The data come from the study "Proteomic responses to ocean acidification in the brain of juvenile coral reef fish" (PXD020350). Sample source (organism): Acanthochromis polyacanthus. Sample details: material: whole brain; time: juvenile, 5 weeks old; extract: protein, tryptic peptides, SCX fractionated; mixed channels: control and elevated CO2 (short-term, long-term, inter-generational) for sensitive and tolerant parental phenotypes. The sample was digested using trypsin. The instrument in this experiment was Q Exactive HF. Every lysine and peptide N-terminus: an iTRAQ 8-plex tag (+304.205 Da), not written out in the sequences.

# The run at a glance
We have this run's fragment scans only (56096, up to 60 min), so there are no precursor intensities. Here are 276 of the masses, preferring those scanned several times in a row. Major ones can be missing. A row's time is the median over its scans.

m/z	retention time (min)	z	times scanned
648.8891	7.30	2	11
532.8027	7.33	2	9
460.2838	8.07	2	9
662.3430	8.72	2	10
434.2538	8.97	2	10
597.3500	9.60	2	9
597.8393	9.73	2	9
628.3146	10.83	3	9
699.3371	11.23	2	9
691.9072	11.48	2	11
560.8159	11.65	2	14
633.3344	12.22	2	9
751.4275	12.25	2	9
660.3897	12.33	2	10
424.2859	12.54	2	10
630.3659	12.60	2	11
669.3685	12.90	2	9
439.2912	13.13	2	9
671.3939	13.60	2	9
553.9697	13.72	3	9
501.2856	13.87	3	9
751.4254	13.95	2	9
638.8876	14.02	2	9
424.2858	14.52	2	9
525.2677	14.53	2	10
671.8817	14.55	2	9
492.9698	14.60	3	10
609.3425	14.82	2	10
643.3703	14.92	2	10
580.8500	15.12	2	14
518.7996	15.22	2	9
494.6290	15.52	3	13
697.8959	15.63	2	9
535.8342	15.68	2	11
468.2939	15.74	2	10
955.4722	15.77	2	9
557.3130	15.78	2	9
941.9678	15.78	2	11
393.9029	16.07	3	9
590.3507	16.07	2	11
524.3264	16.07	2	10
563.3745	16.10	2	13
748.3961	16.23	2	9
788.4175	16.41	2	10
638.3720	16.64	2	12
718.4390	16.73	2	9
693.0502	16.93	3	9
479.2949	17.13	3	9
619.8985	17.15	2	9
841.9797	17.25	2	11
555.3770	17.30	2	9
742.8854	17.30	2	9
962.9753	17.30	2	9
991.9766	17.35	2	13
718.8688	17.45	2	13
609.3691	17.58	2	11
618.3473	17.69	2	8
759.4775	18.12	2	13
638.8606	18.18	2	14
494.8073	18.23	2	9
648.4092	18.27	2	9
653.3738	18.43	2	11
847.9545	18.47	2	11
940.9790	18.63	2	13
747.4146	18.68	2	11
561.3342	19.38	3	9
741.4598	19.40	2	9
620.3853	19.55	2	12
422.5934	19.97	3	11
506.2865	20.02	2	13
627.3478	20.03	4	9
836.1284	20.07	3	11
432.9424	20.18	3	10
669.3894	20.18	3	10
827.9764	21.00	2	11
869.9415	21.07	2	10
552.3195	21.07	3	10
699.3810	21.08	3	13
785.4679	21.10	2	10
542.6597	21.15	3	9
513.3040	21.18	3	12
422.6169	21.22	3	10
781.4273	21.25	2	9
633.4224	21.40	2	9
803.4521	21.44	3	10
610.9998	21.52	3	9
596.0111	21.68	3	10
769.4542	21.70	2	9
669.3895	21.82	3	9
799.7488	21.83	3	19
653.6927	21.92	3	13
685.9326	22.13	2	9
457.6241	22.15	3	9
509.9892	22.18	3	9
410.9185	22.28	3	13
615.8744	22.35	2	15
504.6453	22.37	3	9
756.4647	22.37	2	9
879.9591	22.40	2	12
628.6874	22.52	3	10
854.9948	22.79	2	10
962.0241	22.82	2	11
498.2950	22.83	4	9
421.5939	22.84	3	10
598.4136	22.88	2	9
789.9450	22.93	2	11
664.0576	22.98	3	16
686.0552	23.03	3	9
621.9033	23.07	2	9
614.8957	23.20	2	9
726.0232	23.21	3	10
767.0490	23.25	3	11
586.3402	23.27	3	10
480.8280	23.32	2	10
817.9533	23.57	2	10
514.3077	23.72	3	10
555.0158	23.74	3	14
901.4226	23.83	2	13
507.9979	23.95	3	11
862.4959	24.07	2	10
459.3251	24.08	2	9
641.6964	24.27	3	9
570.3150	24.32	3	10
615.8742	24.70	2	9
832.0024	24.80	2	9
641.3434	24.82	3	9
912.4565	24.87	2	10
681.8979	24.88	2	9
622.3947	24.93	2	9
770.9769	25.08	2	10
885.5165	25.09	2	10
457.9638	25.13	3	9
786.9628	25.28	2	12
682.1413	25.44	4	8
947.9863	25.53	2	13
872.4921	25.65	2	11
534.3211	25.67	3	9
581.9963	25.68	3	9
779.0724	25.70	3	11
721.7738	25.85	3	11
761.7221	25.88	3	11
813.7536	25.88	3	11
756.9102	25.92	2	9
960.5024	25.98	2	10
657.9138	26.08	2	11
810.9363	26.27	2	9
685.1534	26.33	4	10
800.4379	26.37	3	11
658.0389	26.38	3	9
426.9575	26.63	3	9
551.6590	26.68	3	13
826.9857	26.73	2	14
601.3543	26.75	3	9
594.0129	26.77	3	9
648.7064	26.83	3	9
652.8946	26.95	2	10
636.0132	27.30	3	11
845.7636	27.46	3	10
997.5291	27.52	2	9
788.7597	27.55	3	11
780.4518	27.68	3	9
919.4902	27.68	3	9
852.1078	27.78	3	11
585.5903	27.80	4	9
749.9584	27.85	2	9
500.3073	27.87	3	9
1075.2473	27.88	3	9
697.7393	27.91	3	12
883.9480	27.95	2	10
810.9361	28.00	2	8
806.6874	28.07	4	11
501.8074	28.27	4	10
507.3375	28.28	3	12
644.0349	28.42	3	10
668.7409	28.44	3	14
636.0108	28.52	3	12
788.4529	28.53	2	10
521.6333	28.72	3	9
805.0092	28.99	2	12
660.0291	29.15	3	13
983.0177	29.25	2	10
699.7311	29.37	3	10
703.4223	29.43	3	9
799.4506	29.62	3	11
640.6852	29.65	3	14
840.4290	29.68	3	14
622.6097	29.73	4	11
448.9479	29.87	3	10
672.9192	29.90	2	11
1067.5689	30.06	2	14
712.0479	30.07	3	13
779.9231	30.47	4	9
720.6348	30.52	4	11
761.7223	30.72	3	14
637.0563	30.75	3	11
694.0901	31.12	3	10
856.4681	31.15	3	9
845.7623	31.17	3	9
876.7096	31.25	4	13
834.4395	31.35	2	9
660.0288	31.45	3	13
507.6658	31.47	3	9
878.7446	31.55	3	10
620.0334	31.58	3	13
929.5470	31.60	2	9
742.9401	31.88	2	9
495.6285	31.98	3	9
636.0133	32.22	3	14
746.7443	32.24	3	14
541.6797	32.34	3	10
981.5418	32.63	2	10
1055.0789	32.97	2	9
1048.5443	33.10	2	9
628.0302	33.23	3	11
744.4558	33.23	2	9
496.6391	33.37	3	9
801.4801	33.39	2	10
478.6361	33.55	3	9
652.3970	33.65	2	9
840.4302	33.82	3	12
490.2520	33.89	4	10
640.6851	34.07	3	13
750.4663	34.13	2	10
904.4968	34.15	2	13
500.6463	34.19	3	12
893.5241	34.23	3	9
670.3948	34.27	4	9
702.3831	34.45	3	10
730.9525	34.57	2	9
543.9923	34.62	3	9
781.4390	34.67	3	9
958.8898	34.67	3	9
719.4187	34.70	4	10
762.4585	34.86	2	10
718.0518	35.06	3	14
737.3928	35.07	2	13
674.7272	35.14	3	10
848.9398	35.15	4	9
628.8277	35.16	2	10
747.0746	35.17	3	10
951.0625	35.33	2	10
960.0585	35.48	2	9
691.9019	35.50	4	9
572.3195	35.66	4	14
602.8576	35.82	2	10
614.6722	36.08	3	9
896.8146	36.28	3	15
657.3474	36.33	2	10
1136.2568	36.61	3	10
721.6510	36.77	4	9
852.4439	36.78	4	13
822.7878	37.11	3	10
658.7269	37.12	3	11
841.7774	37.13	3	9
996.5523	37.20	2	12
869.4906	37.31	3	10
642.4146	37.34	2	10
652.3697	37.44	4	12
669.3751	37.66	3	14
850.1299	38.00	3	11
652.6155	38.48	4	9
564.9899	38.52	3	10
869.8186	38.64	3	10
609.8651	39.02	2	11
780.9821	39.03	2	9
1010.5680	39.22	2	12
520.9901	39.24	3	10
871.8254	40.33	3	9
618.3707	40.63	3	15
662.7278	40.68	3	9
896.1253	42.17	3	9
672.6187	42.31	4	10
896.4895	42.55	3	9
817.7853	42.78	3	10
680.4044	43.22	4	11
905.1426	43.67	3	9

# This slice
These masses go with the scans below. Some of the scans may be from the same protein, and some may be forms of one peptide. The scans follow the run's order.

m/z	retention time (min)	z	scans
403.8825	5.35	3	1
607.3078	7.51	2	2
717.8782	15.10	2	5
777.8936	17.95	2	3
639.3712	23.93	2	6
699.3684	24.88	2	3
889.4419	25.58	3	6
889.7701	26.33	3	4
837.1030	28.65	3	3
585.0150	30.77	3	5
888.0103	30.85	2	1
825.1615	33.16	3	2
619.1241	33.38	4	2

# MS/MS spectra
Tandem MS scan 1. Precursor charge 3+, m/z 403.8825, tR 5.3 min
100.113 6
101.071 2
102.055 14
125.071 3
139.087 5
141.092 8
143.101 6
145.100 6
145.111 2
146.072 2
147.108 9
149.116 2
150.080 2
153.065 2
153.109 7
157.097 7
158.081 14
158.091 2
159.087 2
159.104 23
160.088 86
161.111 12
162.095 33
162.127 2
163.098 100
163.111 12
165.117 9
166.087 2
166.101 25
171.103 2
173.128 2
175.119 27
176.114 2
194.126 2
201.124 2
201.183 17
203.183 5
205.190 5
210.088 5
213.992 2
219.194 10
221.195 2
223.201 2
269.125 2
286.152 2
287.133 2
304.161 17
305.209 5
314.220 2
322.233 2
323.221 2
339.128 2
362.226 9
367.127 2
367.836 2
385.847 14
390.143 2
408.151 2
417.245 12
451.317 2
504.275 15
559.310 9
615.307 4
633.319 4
Fragment matches:
ion	m/z
imm. E	102.06
y1-NH3	158.09
y1	175.12
y2-H2O	286.15
y2-NH3	287.13
y2	304.16
y3	417.25
y4	504.28
b3-H2O	559.31
y5-H2O	615.31
y5	633.32
Peptide: GTNESLER
Confidence in the match: 99%
Source protein: Glial fibrillary acidic protein (A0A3Q1G9U1)

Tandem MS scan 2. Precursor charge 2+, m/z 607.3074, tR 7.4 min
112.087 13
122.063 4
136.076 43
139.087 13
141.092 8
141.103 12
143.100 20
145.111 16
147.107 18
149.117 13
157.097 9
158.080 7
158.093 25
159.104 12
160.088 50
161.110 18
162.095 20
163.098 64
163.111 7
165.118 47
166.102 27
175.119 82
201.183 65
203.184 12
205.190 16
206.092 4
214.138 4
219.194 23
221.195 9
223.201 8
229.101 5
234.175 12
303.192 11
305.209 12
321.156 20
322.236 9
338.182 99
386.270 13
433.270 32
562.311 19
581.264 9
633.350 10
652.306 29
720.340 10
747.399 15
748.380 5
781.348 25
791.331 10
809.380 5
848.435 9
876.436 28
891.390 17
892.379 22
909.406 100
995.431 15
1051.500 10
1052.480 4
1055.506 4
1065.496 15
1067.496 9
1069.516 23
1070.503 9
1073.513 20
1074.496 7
Fragment matches:
ion	m/z
imm. R-NH3	112.09
imm. Y	136.08
y1-NH3	158.09
y1	175.12
y2-NH3	321.16
y2	338.18
b1	433.27
b2	562.31
y4	581.26
b3	633.35
y5	652.31
b4	747.40
y6	781.35
a5	848.44
b5	876.44
Peptide: QEANEYR
Confidence in the match: 99%
Source protein: Glial fibrillary acidic protein (A0A3Q1G9U1)

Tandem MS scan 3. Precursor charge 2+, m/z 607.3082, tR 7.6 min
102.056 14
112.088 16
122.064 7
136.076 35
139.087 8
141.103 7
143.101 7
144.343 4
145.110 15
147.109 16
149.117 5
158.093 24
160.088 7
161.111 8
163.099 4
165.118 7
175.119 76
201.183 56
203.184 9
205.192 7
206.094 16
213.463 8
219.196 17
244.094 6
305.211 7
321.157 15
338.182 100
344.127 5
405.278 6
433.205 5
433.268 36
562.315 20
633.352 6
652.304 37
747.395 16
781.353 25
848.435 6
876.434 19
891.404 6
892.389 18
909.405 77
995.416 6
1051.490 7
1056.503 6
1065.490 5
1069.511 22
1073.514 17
Same precursor as scan 2 and at about the same time. The peaks in common include that scan's b2, b3, b4, b5, y1, y2, y5 and y6.
Fragment matches:
ion	m/z
imm. E	102.06
imm. R-NH3	112.09
imm. Y	136.08
y1-NH3	158.09
y1	175.12
int. NE	244.09
whole tag	305.21
y2-NH3	321.16
y2	338.18
a1	405.28
b1	433.27
b2	562.32
b3	633.35
y5	652.30
b4	747.40
y6	781.35
b5	876.43
Peptide: QEANEYR
Confidence in the match: 99%
Source protein: Glial fibrillary acidic protein (A0A3Q1G9U1)

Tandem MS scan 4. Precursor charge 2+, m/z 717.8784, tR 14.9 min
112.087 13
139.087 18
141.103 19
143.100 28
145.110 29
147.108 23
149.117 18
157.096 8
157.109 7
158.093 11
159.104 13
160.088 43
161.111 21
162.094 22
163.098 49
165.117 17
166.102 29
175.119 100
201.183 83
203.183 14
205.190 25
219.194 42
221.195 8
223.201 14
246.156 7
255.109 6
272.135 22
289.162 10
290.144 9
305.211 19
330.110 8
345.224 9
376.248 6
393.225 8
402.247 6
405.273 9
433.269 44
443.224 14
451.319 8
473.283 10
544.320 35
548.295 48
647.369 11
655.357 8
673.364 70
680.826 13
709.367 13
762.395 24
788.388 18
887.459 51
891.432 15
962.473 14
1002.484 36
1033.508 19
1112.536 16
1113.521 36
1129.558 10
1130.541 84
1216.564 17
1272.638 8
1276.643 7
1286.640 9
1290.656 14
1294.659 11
Fragment matches:
ion	m/z
imm. R-NH3	112.09
y1-H2O	157.11
y1-NH3	158.09
y1	175.12
y2-NH3	272.14
y2	289.16
whole tag	305.21
y3	402.25
a1	405.27
b1	433.27
y4	473.28
y5	544.32
b2	548.30
b3	647.37
y6-H2O	655.36
y6	673.36
parent-NH3 2+	709.37
b4	762.40
y7	788.39
y8	887.46
b5	891.43
b6	962.47
y9	1002.48
b7	1033.51
b8-NH3	1129.56
Peptide: QDVDEAALNR
Confidence in the match: 99%
Source protein: Glial fibrillary acidic protein (A0A3Q1G9U1)

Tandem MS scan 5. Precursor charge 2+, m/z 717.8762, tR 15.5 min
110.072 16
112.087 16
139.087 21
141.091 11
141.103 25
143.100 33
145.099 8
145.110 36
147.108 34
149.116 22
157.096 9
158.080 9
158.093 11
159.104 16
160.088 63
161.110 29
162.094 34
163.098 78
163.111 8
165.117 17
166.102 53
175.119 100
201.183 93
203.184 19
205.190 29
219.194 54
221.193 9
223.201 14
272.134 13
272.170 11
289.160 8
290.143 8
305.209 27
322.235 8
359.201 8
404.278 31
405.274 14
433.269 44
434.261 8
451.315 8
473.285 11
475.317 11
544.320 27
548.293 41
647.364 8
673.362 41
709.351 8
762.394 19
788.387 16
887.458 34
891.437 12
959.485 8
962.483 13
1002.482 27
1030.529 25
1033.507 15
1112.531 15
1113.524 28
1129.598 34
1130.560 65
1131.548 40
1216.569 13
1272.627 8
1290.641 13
Same precursor as scan 4. Recurring here: scan 4's y1, y2, y4, y5, y6, y7, y8 and y9.
Fragment matches:
ion	m/z
imm. R-NH3	112.09
y1-NH3	158.09
y1	175.12
y2-NH3	272.13
y2	289.16
a1	405.27
b1	433.27
y4	473.29
y5	544.32
b2	548.29
b3	647.36
y6	673.36
b4	762.39
y7	788.39
y8	887.46
b5	891.44
b6	962.48
y9	1002.48
b7	1033.51
Peptide: QDVDEAALNR
Confidence in the match: 99%
Source protein: Glial fibrillary acidic protein (A0A3Q1G9U1)

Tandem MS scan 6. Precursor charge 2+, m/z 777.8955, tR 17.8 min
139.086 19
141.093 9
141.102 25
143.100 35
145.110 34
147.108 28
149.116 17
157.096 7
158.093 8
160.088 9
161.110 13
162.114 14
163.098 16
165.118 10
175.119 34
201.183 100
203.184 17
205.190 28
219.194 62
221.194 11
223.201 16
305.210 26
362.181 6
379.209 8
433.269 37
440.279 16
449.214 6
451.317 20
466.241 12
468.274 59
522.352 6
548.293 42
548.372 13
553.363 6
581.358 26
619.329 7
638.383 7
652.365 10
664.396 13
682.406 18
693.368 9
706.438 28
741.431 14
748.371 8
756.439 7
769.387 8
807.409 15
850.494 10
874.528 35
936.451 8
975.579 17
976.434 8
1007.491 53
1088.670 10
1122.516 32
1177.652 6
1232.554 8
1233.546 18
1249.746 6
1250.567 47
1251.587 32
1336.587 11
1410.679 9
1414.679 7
Fragment matches:
ion	m/z
y1-NH3	158.09
y1	175.12
whole tag	305.21
y3-NH3	362.18
y3	379.21
b1	433.27
y4-NH3	449.21
y4	466.24
b2	548.29
b3	619.33
y6	693.37
b4	748.37
parent-NH3 2+	769.39
y7	807.41
y8	936.45
y9	1007.49
y10	1122.52
Peptide: QDAENNLSGFR
Confidence in the match: 99%
Source protein: Glial fibrillary acidic protein (A0A3Q1G9U1)
Probable co-eluting peptide: YITPAPSAK/2 at m/z 778.47, with y1 451.32, y2 522.35, b2 581.36, b3 682.41, y4 706.44, b5 850.49, y6 874.53, y7 975.58

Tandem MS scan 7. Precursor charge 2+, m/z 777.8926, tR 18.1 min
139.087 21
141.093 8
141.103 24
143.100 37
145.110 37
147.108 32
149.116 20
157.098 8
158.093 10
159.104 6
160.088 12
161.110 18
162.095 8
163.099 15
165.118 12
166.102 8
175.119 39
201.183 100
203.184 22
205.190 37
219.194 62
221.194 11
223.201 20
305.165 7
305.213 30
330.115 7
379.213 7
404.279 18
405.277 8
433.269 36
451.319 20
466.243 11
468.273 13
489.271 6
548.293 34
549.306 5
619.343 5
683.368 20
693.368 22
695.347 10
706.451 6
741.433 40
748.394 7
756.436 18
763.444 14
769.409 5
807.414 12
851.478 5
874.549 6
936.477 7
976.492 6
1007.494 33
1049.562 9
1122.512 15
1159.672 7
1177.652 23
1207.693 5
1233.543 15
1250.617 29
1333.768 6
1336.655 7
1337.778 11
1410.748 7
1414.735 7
Same precursor as scan 6 and at about the same time. Shared peaks include that scan's b3, y1, y3, y4, y6, y7, y9 and y10.
Fragment matches:
ion	m/z
y1-NH3	158.09
y1	175.12
y2-NH3	305.17
whole tag	305.21
y3	379.21
a1	405.28
b1	433.27
y4	466.24
b2	548.29
b3	619.34
y6	693.37
y7	807.41
y9	1007.49
y10	1122.51
Peptide: QDAENNLSGFR
Confidence in the match: 99%
Source protein: Glial fibrillary acidic protein (A0A3Q1G9U1)

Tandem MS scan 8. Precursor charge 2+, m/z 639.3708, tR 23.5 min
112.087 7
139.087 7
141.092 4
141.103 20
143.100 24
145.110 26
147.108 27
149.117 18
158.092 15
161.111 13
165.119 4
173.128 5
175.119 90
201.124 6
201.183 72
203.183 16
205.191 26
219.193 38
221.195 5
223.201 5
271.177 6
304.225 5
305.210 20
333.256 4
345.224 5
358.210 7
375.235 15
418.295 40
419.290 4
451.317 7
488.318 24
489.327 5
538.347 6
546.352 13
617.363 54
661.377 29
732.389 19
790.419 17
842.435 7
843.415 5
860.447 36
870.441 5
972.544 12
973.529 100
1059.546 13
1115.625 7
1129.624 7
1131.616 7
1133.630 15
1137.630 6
Fragment matches:
ion	m/z
imm. R-NH3	112.09
y1-NH3	158.09
int. IS-CO	173.13
y1	175.12
int. IS	201.12
y2-NH3	271.18
whole tag	305.21
y3-NH3	358.21
y3	375.24
b1	418.30
y4	488.32
b2	546.35
y5	617.36
b3	661.38
y6	732.39
b4	790.42
y7-H2O	842.44
y7-NH3	843.42
y7	860.45
Peptide: LQDEISLR
Confidence in the match: 99%
Source protein: Glial fibrillary acidic protein (A0A3Q1G9U1)

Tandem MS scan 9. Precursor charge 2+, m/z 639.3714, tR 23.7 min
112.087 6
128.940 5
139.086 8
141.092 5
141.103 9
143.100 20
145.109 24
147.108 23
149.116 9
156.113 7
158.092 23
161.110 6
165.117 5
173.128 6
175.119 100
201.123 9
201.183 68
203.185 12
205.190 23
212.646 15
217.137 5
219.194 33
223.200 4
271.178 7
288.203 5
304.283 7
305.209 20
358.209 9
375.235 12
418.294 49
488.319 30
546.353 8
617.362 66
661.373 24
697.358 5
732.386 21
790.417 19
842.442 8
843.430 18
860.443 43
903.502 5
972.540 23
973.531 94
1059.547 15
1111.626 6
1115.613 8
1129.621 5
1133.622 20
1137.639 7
The same precursor as scan 8 and at about the same time. Shared peaks include that scan's b3, b4, y1, y3, y4, y5, y6 and y7.
Fragment matches:
ion	m/z
imm. R-NH3	112.09
y1-NH3	158.09
int. IS-CO	173.13
y1	175.12
int. IS	201.12
y2-NH3	271.18
y2	288.20
whole tag	305.21
y3-NH3	358.21
y3	375.24
b1	418.29
y4	488.32
b2	546.35
y5	617.36
b3	661.37
y6	732.39
b4	790.42
y7-H2O	842.44
y7-NH3	843.43
y7	860.44
b5	903.50
b6-H2O	972.54
Peptide: LQDEISLR
Confidence in the match: 99%
Source protein: Glial fibrillary acidic protein (A0A3Q1G9U1)

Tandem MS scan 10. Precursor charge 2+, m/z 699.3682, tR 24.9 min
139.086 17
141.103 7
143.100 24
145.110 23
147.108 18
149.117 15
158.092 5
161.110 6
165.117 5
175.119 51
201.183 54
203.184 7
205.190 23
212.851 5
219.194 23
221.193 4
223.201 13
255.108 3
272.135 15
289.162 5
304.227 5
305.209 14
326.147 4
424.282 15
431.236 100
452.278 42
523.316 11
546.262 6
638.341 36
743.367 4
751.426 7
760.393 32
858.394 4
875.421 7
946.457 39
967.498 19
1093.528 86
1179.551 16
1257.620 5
Fragment matches:
ion	m/z
y1-NH3	158.09
y1	175.12
y2-NH3	272.14
y2	289.16
a1	424.28
y4	431.24
b1	452.28
b2	523.32
y5	546.26
b3	638.34
y7-NH3	743.37
b4	751.43
y7	760.39
y8-NH3	858.39
y8	875.42
y9	946.46
b6	967.50
Peptide: FADLTDAANR
Confidence in the match: 99%
Source protein: Glial fibrillary acidic protein (A0A3Q1G9U1)

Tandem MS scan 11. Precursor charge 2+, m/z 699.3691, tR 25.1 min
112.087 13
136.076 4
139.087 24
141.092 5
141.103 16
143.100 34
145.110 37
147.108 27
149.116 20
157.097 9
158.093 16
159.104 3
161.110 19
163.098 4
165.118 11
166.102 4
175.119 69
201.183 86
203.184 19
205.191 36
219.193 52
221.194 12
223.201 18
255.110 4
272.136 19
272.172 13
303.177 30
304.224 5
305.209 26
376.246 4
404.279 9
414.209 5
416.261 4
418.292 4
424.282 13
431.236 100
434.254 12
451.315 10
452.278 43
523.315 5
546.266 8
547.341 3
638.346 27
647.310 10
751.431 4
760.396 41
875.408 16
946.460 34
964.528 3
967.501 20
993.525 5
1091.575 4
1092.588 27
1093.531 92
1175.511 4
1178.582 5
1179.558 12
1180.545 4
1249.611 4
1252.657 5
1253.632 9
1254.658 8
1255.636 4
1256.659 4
The same precursor as scan 10 and at about the same time. Shared peaks include scan 10's b4, b6, y1, y4, y5, y7, y8 and y9.
Fragment matches:
ion	m/z
imm. R-NH3	112.09
y1-NH3	158.09
y1	175.12
y2-NH3	272.14
y4-NH3	414.21
a1	424.28
y4	431.24
b1	452.28
b2	523.32
y5	546.27
b3	638.35
y6	647.31
b4	751.43
y7	760.40
y8	875.41
y9	946.46
b6	967.50
b8-H2O	1091.58
Peptide: FADLTDAANR
Confidence in the match: 99%
Source protein: Glial fibrillary acidic protein (A0A3Q1G9U1)

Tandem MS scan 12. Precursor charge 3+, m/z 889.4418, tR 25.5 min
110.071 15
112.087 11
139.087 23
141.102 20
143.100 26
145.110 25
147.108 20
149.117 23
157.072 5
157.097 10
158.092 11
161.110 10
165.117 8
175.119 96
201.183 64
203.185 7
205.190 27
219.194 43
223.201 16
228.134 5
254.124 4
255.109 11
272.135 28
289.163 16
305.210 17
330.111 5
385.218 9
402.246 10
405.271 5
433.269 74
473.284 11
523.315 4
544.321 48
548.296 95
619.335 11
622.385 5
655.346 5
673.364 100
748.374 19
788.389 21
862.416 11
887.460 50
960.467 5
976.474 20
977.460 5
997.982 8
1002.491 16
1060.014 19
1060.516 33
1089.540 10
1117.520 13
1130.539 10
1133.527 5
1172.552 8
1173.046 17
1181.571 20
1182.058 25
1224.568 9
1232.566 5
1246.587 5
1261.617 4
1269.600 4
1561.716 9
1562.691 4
Against scan 6, this peptide measures about 1111.53 Da heavier. Shared peaks include scan 6's b1, b2, b3, b4 and y1.
Fragment matches:
ion	m/z
imm. R-NH3	112.09
y1-NH3	158.09
y1	175.12
int. NL	228.13
y2-NH3	272.14
y2	289.16
whole tag	305.21
y3-NH3	385.22
y3	402.25
a1	405.27
b1	433.27
y4	473.28
y5	544.32
b2	548.30
b3	619.34
y6-H2O	655.35
y6	673.36
b4	748.37
y7	788.39
b5	862.42
y8	887.46
b6	976.47
y9	1002.49
y19 2+	1060.01
y19 2+ 13C	1060.52
b7	1089.54
y20 2+	1117.52
y10	1130.54
b20 2+	1246.59
y11-NH3	1269.60
Peptide: QDAENNLSGFRQDVDEAALNR
Confidence in the match: 99%
Source protein: Glial fibrillary acidic protein (A0A3Q1G9U1)

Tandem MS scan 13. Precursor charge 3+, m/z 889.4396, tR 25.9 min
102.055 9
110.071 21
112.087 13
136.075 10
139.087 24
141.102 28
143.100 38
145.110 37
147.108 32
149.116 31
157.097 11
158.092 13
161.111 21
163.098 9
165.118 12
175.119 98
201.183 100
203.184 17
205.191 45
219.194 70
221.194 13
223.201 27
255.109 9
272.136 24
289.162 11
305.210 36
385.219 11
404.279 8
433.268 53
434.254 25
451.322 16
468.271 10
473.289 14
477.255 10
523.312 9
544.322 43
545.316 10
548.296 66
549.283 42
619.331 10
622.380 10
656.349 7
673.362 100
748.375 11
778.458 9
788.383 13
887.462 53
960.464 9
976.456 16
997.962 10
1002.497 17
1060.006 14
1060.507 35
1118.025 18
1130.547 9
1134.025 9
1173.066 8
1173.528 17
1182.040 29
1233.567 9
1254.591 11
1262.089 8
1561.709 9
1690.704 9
Same precursor as scan 12 and at about the same time. The peaks in common include scan 12's y4, y5, y6, y7, y8, y9, y10 and y19 2+.
Fragment matches:
ion	m/z
imm. E	102.06
imm. R-NH3	112.09
y1-NH3	158.09
y1	175.12
y2-NH3	272.14
y2	289.16
whole tag	305.21
y3-NH3	385.22
b1	433.27
y4	473.29
y5	544.32
b2	548.30
b3	619.33
y6-NH3	656.35
y6	673.36
b4	748.38
y7	788.38
y8	887.46
b6	976.46
y9	1002.50
y19 2+	1060.01
y10	1130.55
Peptide: QDAENNLSGFRQDVDEAALNR
Confidence in the match: 99%
Source protein: Glial fibrillary acidic protein (A0A3Q1G9U1)

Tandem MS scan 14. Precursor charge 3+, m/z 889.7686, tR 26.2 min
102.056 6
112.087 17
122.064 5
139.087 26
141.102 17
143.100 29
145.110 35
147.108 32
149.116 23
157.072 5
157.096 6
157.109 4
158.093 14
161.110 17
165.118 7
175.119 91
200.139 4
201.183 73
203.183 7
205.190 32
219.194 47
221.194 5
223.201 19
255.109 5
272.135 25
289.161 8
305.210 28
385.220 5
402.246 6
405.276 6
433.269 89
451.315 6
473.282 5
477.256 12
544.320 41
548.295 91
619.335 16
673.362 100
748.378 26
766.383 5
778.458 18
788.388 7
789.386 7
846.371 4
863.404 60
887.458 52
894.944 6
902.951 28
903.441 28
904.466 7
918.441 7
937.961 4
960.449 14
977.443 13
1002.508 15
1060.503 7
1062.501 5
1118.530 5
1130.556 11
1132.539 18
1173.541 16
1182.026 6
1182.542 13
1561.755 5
Compared with scan 12, this peptide measures about 0.98 Da heavier. Shared peaks include that scan's y1, y2, y3, y4, y5, y6, y7 and y8. Moved by the same mass, divided by the ion's charge: that scan's b5 to 863.40, b6 to 977.44, y19 2+ to 1060.50.
Fragment matches:
ion	m/z
imm. E	102.06
imm. R-NH3	112.09
y1-H2O	157.11
y1-NH3	158.09
y1	175.12
y2-NH3	272.14
y2	289.16
whole tag	305.21
y3-NH3	385.22
y3	402.25
a1	405.28
b1	433.27
y4	473.28
y5	544.32
b2	548.30
b3	619.34
y6	673.36
b4	748.38
y7	788.39
y14 2+	789.39
b5-NH3	846.37
b5	863.40
y8	887.46
y16 2+	902.95
b6	977.44
y19 2+	1060.50
b16 2+	1062.50
Peptide: QDAEN(+0.98)NLSGFRQDVDEAALNR
Confidence in the match: 99%
Source protein: Glial fibrillary acidic protein (A0A3Q1G9U1)

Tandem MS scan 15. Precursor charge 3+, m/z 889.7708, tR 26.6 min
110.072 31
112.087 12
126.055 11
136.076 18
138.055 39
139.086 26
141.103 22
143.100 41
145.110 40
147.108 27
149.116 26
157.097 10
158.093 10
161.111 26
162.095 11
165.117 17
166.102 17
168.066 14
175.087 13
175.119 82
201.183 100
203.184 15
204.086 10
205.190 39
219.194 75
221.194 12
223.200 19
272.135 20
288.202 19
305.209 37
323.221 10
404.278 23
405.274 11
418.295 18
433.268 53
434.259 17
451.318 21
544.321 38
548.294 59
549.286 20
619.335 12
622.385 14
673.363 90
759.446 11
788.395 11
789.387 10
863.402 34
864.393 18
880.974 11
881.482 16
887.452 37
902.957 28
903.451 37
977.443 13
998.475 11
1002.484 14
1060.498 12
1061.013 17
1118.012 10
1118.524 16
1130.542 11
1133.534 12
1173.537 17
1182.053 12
The same precursor as scan 14 and at about the same time. Shared peaks include that scan's y1, y5, y6, y7, y8, y14 2+, y16 2+ and y19 2+.
Fragment matches:
ion	m/z
imm. R-NH3	112.09
y1-NH3	158.09
y1	175.12
y2-NH3	272.14
a1	405.27
b1	433.27
y5	544.32
b2	548.29
b3	619.34
y6	673.36
y7	788.40
y14 2+	789.39
b5	863.40
y8	887.45
y16 2+	902.96
y16 2+ 13C	903.45
b6	977.44
y9	1002.48
y19 2+	1060.50
y20 2+	1118.01
y20 2+ 13C	1118.52
y10	1130.54
b18 2+	1133.53
Peptide: QDAEN(+0.98)NLSGFRQDVDEAALNR
Confidence in the match: 98%
Source protein: Glial fibrillary acidic protein (A0A3Q1G9U1)

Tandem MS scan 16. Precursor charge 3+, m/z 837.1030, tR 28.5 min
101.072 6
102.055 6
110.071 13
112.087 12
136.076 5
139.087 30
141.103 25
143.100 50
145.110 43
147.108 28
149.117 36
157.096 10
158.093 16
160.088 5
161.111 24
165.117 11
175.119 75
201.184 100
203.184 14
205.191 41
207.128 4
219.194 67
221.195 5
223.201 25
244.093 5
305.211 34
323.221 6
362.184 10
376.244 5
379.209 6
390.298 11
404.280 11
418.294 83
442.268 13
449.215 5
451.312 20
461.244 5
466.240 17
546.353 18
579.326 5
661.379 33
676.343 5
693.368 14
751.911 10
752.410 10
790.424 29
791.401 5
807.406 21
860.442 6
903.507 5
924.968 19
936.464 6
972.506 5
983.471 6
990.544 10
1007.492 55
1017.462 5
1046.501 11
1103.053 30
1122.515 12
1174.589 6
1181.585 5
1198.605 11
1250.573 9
Relative to scan 6, this peptide measures about 954.51 Da heavier. Shared peaks include that scan's y1, y3, y4, y6, y7, y8, y9 and y10.
Fragment matches:
ion	m/z
imm. Q	101.07
imm. E	102.06
imm. R-NH3	112.09
y1-NH3	158.09
y1	175.12
whole tag	305.21
y3-NH3	362.18
y3	379.21
a1	390.30
b1	418.29
y4-NH3	449.22
y4	466.24
b2	546.35
y5	579.33
b3	661.38
y6-NH3	676.34
y6	693.37
b10 2+	751.91
b10 2+ 13C	752.41
b4	790.42
y7	807.41
y15 2+	860.44
b5	903.51
y16 2+	924.97
y8	936.46
b6	990.54
y9	1007.49
y18 2+	1046.50
y10	1122.52
y11	1250.57
Peptide: LQDEISLRQDAENNLSGFR
Confidence in the match: 99%
Source protein: Glial fibrillary acidic protein (A0A3Q1G9U1)

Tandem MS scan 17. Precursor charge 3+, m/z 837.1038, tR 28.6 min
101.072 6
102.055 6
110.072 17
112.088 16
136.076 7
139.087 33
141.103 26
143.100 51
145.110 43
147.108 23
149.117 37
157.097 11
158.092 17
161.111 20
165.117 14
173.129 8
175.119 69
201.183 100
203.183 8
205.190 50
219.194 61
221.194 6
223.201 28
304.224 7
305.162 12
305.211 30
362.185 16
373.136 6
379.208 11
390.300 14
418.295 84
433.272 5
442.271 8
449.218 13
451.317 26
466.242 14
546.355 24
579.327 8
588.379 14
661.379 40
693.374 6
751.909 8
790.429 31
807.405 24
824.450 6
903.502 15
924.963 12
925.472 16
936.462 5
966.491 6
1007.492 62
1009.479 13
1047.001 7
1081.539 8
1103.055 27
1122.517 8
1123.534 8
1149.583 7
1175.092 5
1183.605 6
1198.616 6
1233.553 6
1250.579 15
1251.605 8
Same precursor as scan 16 and at about the same time. The peaks in common include scan 16's y5, y6, y7, y8, y9, y10, y11 and y16 2+.
Fragment matches:
ion	m/z
imm. Q	101.07
imm. E	102.06
imm. R-NH3	112.09
y1-NH3	158.09
y1	175.12
y2-NH3	305.16
whole tag	305.21
y3-NH3	362.19
int. QDE	373.14
y3	379.21
a1	390.30
b1	418.30
y4-NH3	449.22
y4	466.24
b2	546.36
y5	579.33
b3	661.38
y6	693.37
b10 2+	751.91
b4	790.43
y7	807.41
b5	903.50
y16 2+	924.96
y16 2+ 13C	925.47
y8	936.46
y9	1007.49
y10	1122.52
y11-NH3	1233.55
y11	1250.58
Peptide: LQDEISLRQDAENNLSGFR
Confidence in the match: 99%
Source protein: Glial fibrillary acidic protein (A0A3Q1G9U1)

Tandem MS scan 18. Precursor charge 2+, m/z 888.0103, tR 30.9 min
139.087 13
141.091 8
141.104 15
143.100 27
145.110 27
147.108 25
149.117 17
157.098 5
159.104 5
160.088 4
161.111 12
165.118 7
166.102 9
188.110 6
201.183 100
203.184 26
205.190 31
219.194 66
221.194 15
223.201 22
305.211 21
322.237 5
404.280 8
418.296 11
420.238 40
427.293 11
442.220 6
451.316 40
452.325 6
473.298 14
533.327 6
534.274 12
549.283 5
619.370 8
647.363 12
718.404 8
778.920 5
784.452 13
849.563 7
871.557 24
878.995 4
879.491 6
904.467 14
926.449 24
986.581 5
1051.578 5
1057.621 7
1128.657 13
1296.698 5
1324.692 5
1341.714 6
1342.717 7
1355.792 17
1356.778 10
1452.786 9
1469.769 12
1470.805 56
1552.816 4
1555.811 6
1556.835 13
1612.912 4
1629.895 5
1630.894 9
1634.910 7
Fragment matches:
ion	m/z
whole tag	305.21
b1	420.24
y1	451.32
b2	534.27
a3	619.37
b3	647.36
b4	718.40
y5	849.56
parent-H2O 2+	879.00
parent-NH3 2+	879.49
b6	926.45
y6	986.58
y7	1057.62
y8	1128.66
a10	1296.70
b10	1324.69
y10	1355.79
Peptide: DNLAADLATLK plus a sodium ion in place of a proton (+21.982 Da), site not determined
Confidence in the match: 90%
Source protein: Glial fibrillary acidic protein (A0A3Q1G9U1)

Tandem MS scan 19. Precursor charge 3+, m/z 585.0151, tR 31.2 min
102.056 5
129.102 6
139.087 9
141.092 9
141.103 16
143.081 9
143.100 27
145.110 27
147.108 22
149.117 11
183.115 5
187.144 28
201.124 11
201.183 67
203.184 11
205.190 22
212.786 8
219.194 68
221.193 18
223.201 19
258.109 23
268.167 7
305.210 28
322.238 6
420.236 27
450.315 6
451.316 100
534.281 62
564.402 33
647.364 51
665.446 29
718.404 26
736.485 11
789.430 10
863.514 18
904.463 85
Compared with scan 18, the neutral mass is about 21.98 Da lighter. The peaks in common include scan 18's b1, b2, b3, b4 and y1. Shifted by that mass: that scan's b6 to 904.46.
Fragment matches:
ion	m/z
int. AA	143.08
int. AAD	258.11
whole tag	305.21
b1	420.24
y1	451.32
b2	534.28
y2	564.40
b3	647.36
y3	665.45
b4	718.40
y4	736.49
b5	789.43
b6	904.46
Peptide: DNLAADLATLK
Confidence in the match: 99%
Source protein: Glial fibrillary acidic protein (A0A3Q1G9U1)

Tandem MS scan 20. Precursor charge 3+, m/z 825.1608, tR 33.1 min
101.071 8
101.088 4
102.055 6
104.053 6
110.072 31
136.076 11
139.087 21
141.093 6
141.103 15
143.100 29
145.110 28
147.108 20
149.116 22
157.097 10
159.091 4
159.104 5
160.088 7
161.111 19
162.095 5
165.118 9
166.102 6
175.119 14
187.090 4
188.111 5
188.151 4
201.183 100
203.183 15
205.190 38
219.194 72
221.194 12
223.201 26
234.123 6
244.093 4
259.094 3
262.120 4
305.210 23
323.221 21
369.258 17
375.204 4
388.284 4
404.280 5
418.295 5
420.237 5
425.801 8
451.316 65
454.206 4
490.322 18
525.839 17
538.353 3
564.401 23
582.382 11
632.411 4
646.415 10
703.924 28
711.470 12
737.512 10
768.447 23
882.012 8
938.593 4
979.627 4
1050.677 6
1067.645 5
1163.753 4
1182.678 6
Fragment matches:
ion	m/z
imm. Q	101.07
imm. E	102.06
whole tag	305.21
b1 2+	369.26
int. INF	375.20
b2 2+	425.80
y1	451.32
b3 2+	490.32
b4 2+	525.84
y2	564.40
b5 2+	582.38
b6 2+	646.42
b7 2+	703.92
y3	711.47
b1	737.51
b8 2+	768.45
b10 2+	882.01
y5	938.59
b3	979.63
b4	1050.68
y6	1067.65
b5	1163.75
y7	1182.68
Peptide: KIEALQDEINFLK
Confidence in the match: 99%
Source protein: Glial fibrillary acidic protein (A0A3Q1G9U1)

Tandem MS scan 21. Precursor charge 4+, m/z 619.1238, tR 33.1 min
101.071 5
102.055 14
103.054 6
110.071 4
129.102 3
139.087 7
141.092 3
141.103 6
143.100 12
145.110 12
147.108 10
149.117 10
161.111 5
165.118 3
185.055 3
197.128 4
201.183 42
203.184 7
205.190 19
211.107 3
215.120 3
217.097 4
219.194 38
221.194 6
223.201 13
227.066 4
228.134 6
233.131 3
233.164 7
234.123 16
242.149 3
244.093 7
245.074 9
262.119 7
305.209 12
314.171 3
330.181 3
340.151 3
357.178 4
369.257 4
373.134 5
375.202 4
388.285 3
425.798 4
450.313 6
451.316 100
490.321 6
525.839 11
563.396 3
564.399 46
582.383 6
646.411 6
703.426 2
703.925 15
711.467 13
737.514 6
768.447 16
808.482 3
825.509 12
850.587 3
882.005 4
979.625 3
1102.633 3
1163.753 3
The same neutral mass as scan 20, in a different charge state and at about the same time. Shared peaks include that scan's b5 2+, b6 2+, b7 2+, b8 2+, b10 2+, y1, y2 and y3.
Fragment matches:
ion	m/z
imm. Q	101.07
imm. E	102.06
int. DE-H2O	227.07
int. IN	228.13
int. NF-CO	234.12
int. LQ	242.15
int. QD	244.09
int. DE	245.07
int. NF	262.12
whole tag	305.21
int. IEA	314.17
b1 2+	369.26
int. QDE	373.13
int. INF	375.20
b2 2+	425.80
y1	451.32
b3 2+	490.32
b4 2+	525.84
y2	564.40
b5 2+	582.38
b6 2+	646.41
b7 2+	703.93
y3	711.47
b1	737.51
b8 2+	768.45
y4-NH3	808.48
y4	825.51
b2	850.59
b10 2+	882.01
b3	979.63
b5	1163.75
Peptide: KIEALQDEINFLK
Confidence in the match: 99%
Source protein: Glial fibrillary acidic protein (A0A3Q1G9U1)

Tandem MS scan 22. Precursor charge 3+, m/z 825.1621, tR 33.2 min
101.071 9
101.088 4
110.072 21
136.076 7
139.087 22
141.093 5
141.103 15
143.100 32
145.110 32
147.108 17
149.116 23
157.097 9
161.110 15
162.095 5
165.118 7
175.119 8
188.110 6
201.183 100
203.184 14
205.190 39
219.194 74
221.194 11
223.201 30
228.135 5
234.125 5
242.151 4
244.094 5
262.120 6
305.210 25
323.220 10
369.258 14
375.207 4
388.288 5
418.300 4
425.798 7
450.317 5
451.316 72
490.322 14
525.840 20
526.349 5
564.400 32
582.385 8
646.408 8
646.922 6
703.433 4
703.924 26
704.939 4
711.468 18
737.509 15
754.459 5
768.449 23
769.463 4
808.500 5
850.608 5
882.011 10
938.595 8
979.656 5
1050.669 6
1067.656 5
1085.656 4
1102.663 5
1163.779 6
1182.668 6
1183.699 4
The same neutral mass as scan 21, at another charge and at about the same time. The peaks in common include scan 21's b5 2+, b6 2+, b7 2+, b8 2+, b10 2+, y1, y2 and y3.
Fragment matches:
ion	m/z
imm. Q	101.07
whole tag	305.21
b1 2+	369.26
b2 2+	425.80
y1	451.32
b3 2+	490.32
b4 2+	525.84
y2	564.40
b5 2+	582.39
b6 2+	646.41
b7 2+	703.92
y3	711.47
b1	737.51
b8 2+	768.45
y4-NH3	808.50
b2	850.61
b10 2+	882.01
y5	938.60
b3	979.66
b4	1050.67
y6	1067.66
b5	1163.78
y7	1182.67
Peptide: KIEALQDEINFLK
Confidence in the match: 99%
Source protein: Glial fibrillary acidic protein (A0A3Q1G9U1)

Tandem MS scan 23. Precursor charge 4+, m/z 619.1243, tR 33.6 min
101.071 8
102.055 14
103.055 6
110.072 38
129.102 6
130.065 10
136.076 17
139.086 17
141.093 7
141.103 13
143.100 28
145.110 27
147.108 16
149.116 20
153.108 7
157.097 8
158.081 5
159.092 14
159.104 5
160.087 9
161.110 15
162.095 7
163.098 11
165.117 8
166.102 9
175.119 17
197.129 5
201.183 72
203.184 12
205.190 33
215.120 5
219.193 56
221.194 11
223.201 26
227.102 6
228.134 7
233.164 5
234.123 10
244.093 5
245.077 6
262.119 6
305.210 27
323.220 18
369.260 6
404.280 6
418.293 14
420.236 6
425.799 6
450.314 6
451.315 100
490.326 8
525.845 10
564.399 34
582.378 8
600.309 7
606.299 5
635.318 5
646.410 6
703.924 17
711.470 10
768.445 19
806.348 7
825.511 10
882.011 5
Same precursor as scan 21 and at about the same time. The peaks in common include that scan's b6 2+, b7 2+, b8 2+, b10 2+, y1, y2, y3 and y4.
Fragment matches:
ion	m/z
imm. Q	101.07
imm. E	102.06
whole tag	305.21
b1 2+	369.26
b2 2+	425.80
y1	451.32
b3 2+	490.33
b4 2+	525.85
y2	564.40
b5 2+	582.38
b6 2+	646.41
b7 2+	703.92
y3	711.47
b8 2+	768.45
y4	825.51
b10 2+	882.01
Peptide: KIEALQDEINFLK
Confidence in the match: 99%
Source protein: Glial fibrillary acidic protein (A0A3Q1G9U1)

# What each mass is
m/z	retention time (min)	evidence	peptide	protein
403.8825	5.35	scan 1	GTNESLER	Glial fibrillary acidic protein (A0A3Q1G9U1)
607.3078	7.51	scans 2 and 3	QEANEYR	Glial fibrillary acidic protein (A0A3Q1G9U1)
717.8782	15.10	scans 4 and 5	QDVDEAALNR	Glial fibrillary acidic protein (A0A3Q1G9U1)
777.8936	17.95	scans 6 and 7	QDAENNLSGFR	Glial fibrillary acidic protein (A0A3Q1G9U1)
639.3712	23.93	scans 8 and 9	LQDEISLR	Glial fibrillary acidic protein (A0A3Q1G9U1)
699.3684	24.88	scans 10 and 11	FADLTDAANR	Glial fibrillary acidic protein (A0A3Q1G9U1)
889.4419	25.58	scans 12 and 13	QDAENNLSGFRQDVDEAALNR	Glial fibrillary acidic protein (A0A3Q1G9U1)
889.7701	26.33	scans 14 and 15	QDAEN(+0.98)NLSGFRQDVDEAALNR	Glial fibrillary acidic protein (A0A3Q1G9U1)
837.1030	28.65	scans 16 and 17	LQDEISLRQDAENNLSGFR	Glial fibrillary acidic protein (A0A3Q1G9U1)
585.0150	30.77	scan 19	DNLAADLATLK	Glial fibrillary acidic protein (A0A3Q1G9U1)
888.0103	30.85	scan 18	DNLAADLATLK with a sodium ion in place of a proton (+21.982 Da); the site is not settled	Glial fibrillary acidic protein (A0A3Q1G9U1)
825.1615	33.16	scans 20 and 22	KIEALQDEINFLK	Glial fibrillary acidic protein (A0A3Q1G9U1)
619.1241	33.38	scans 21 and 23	KIEALQDEINFLK	Glial fibrillary acidic protein (A0A3Q1G9U1)

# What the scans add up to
- Scans 1, 2, 3, 4, 5, 6, 7, 8, 9, 10, 11, 12, 13, 14, 15, 16, 17, 18, 19, 20, 21, 22 and 23: 10 peptides of Glial fibrillary acidic protein (A0A3Q1G9U1). These scans cover residues 162-172, 175-203, 209-221, 281-290, 300-306 and 321-328 of its 456 residues.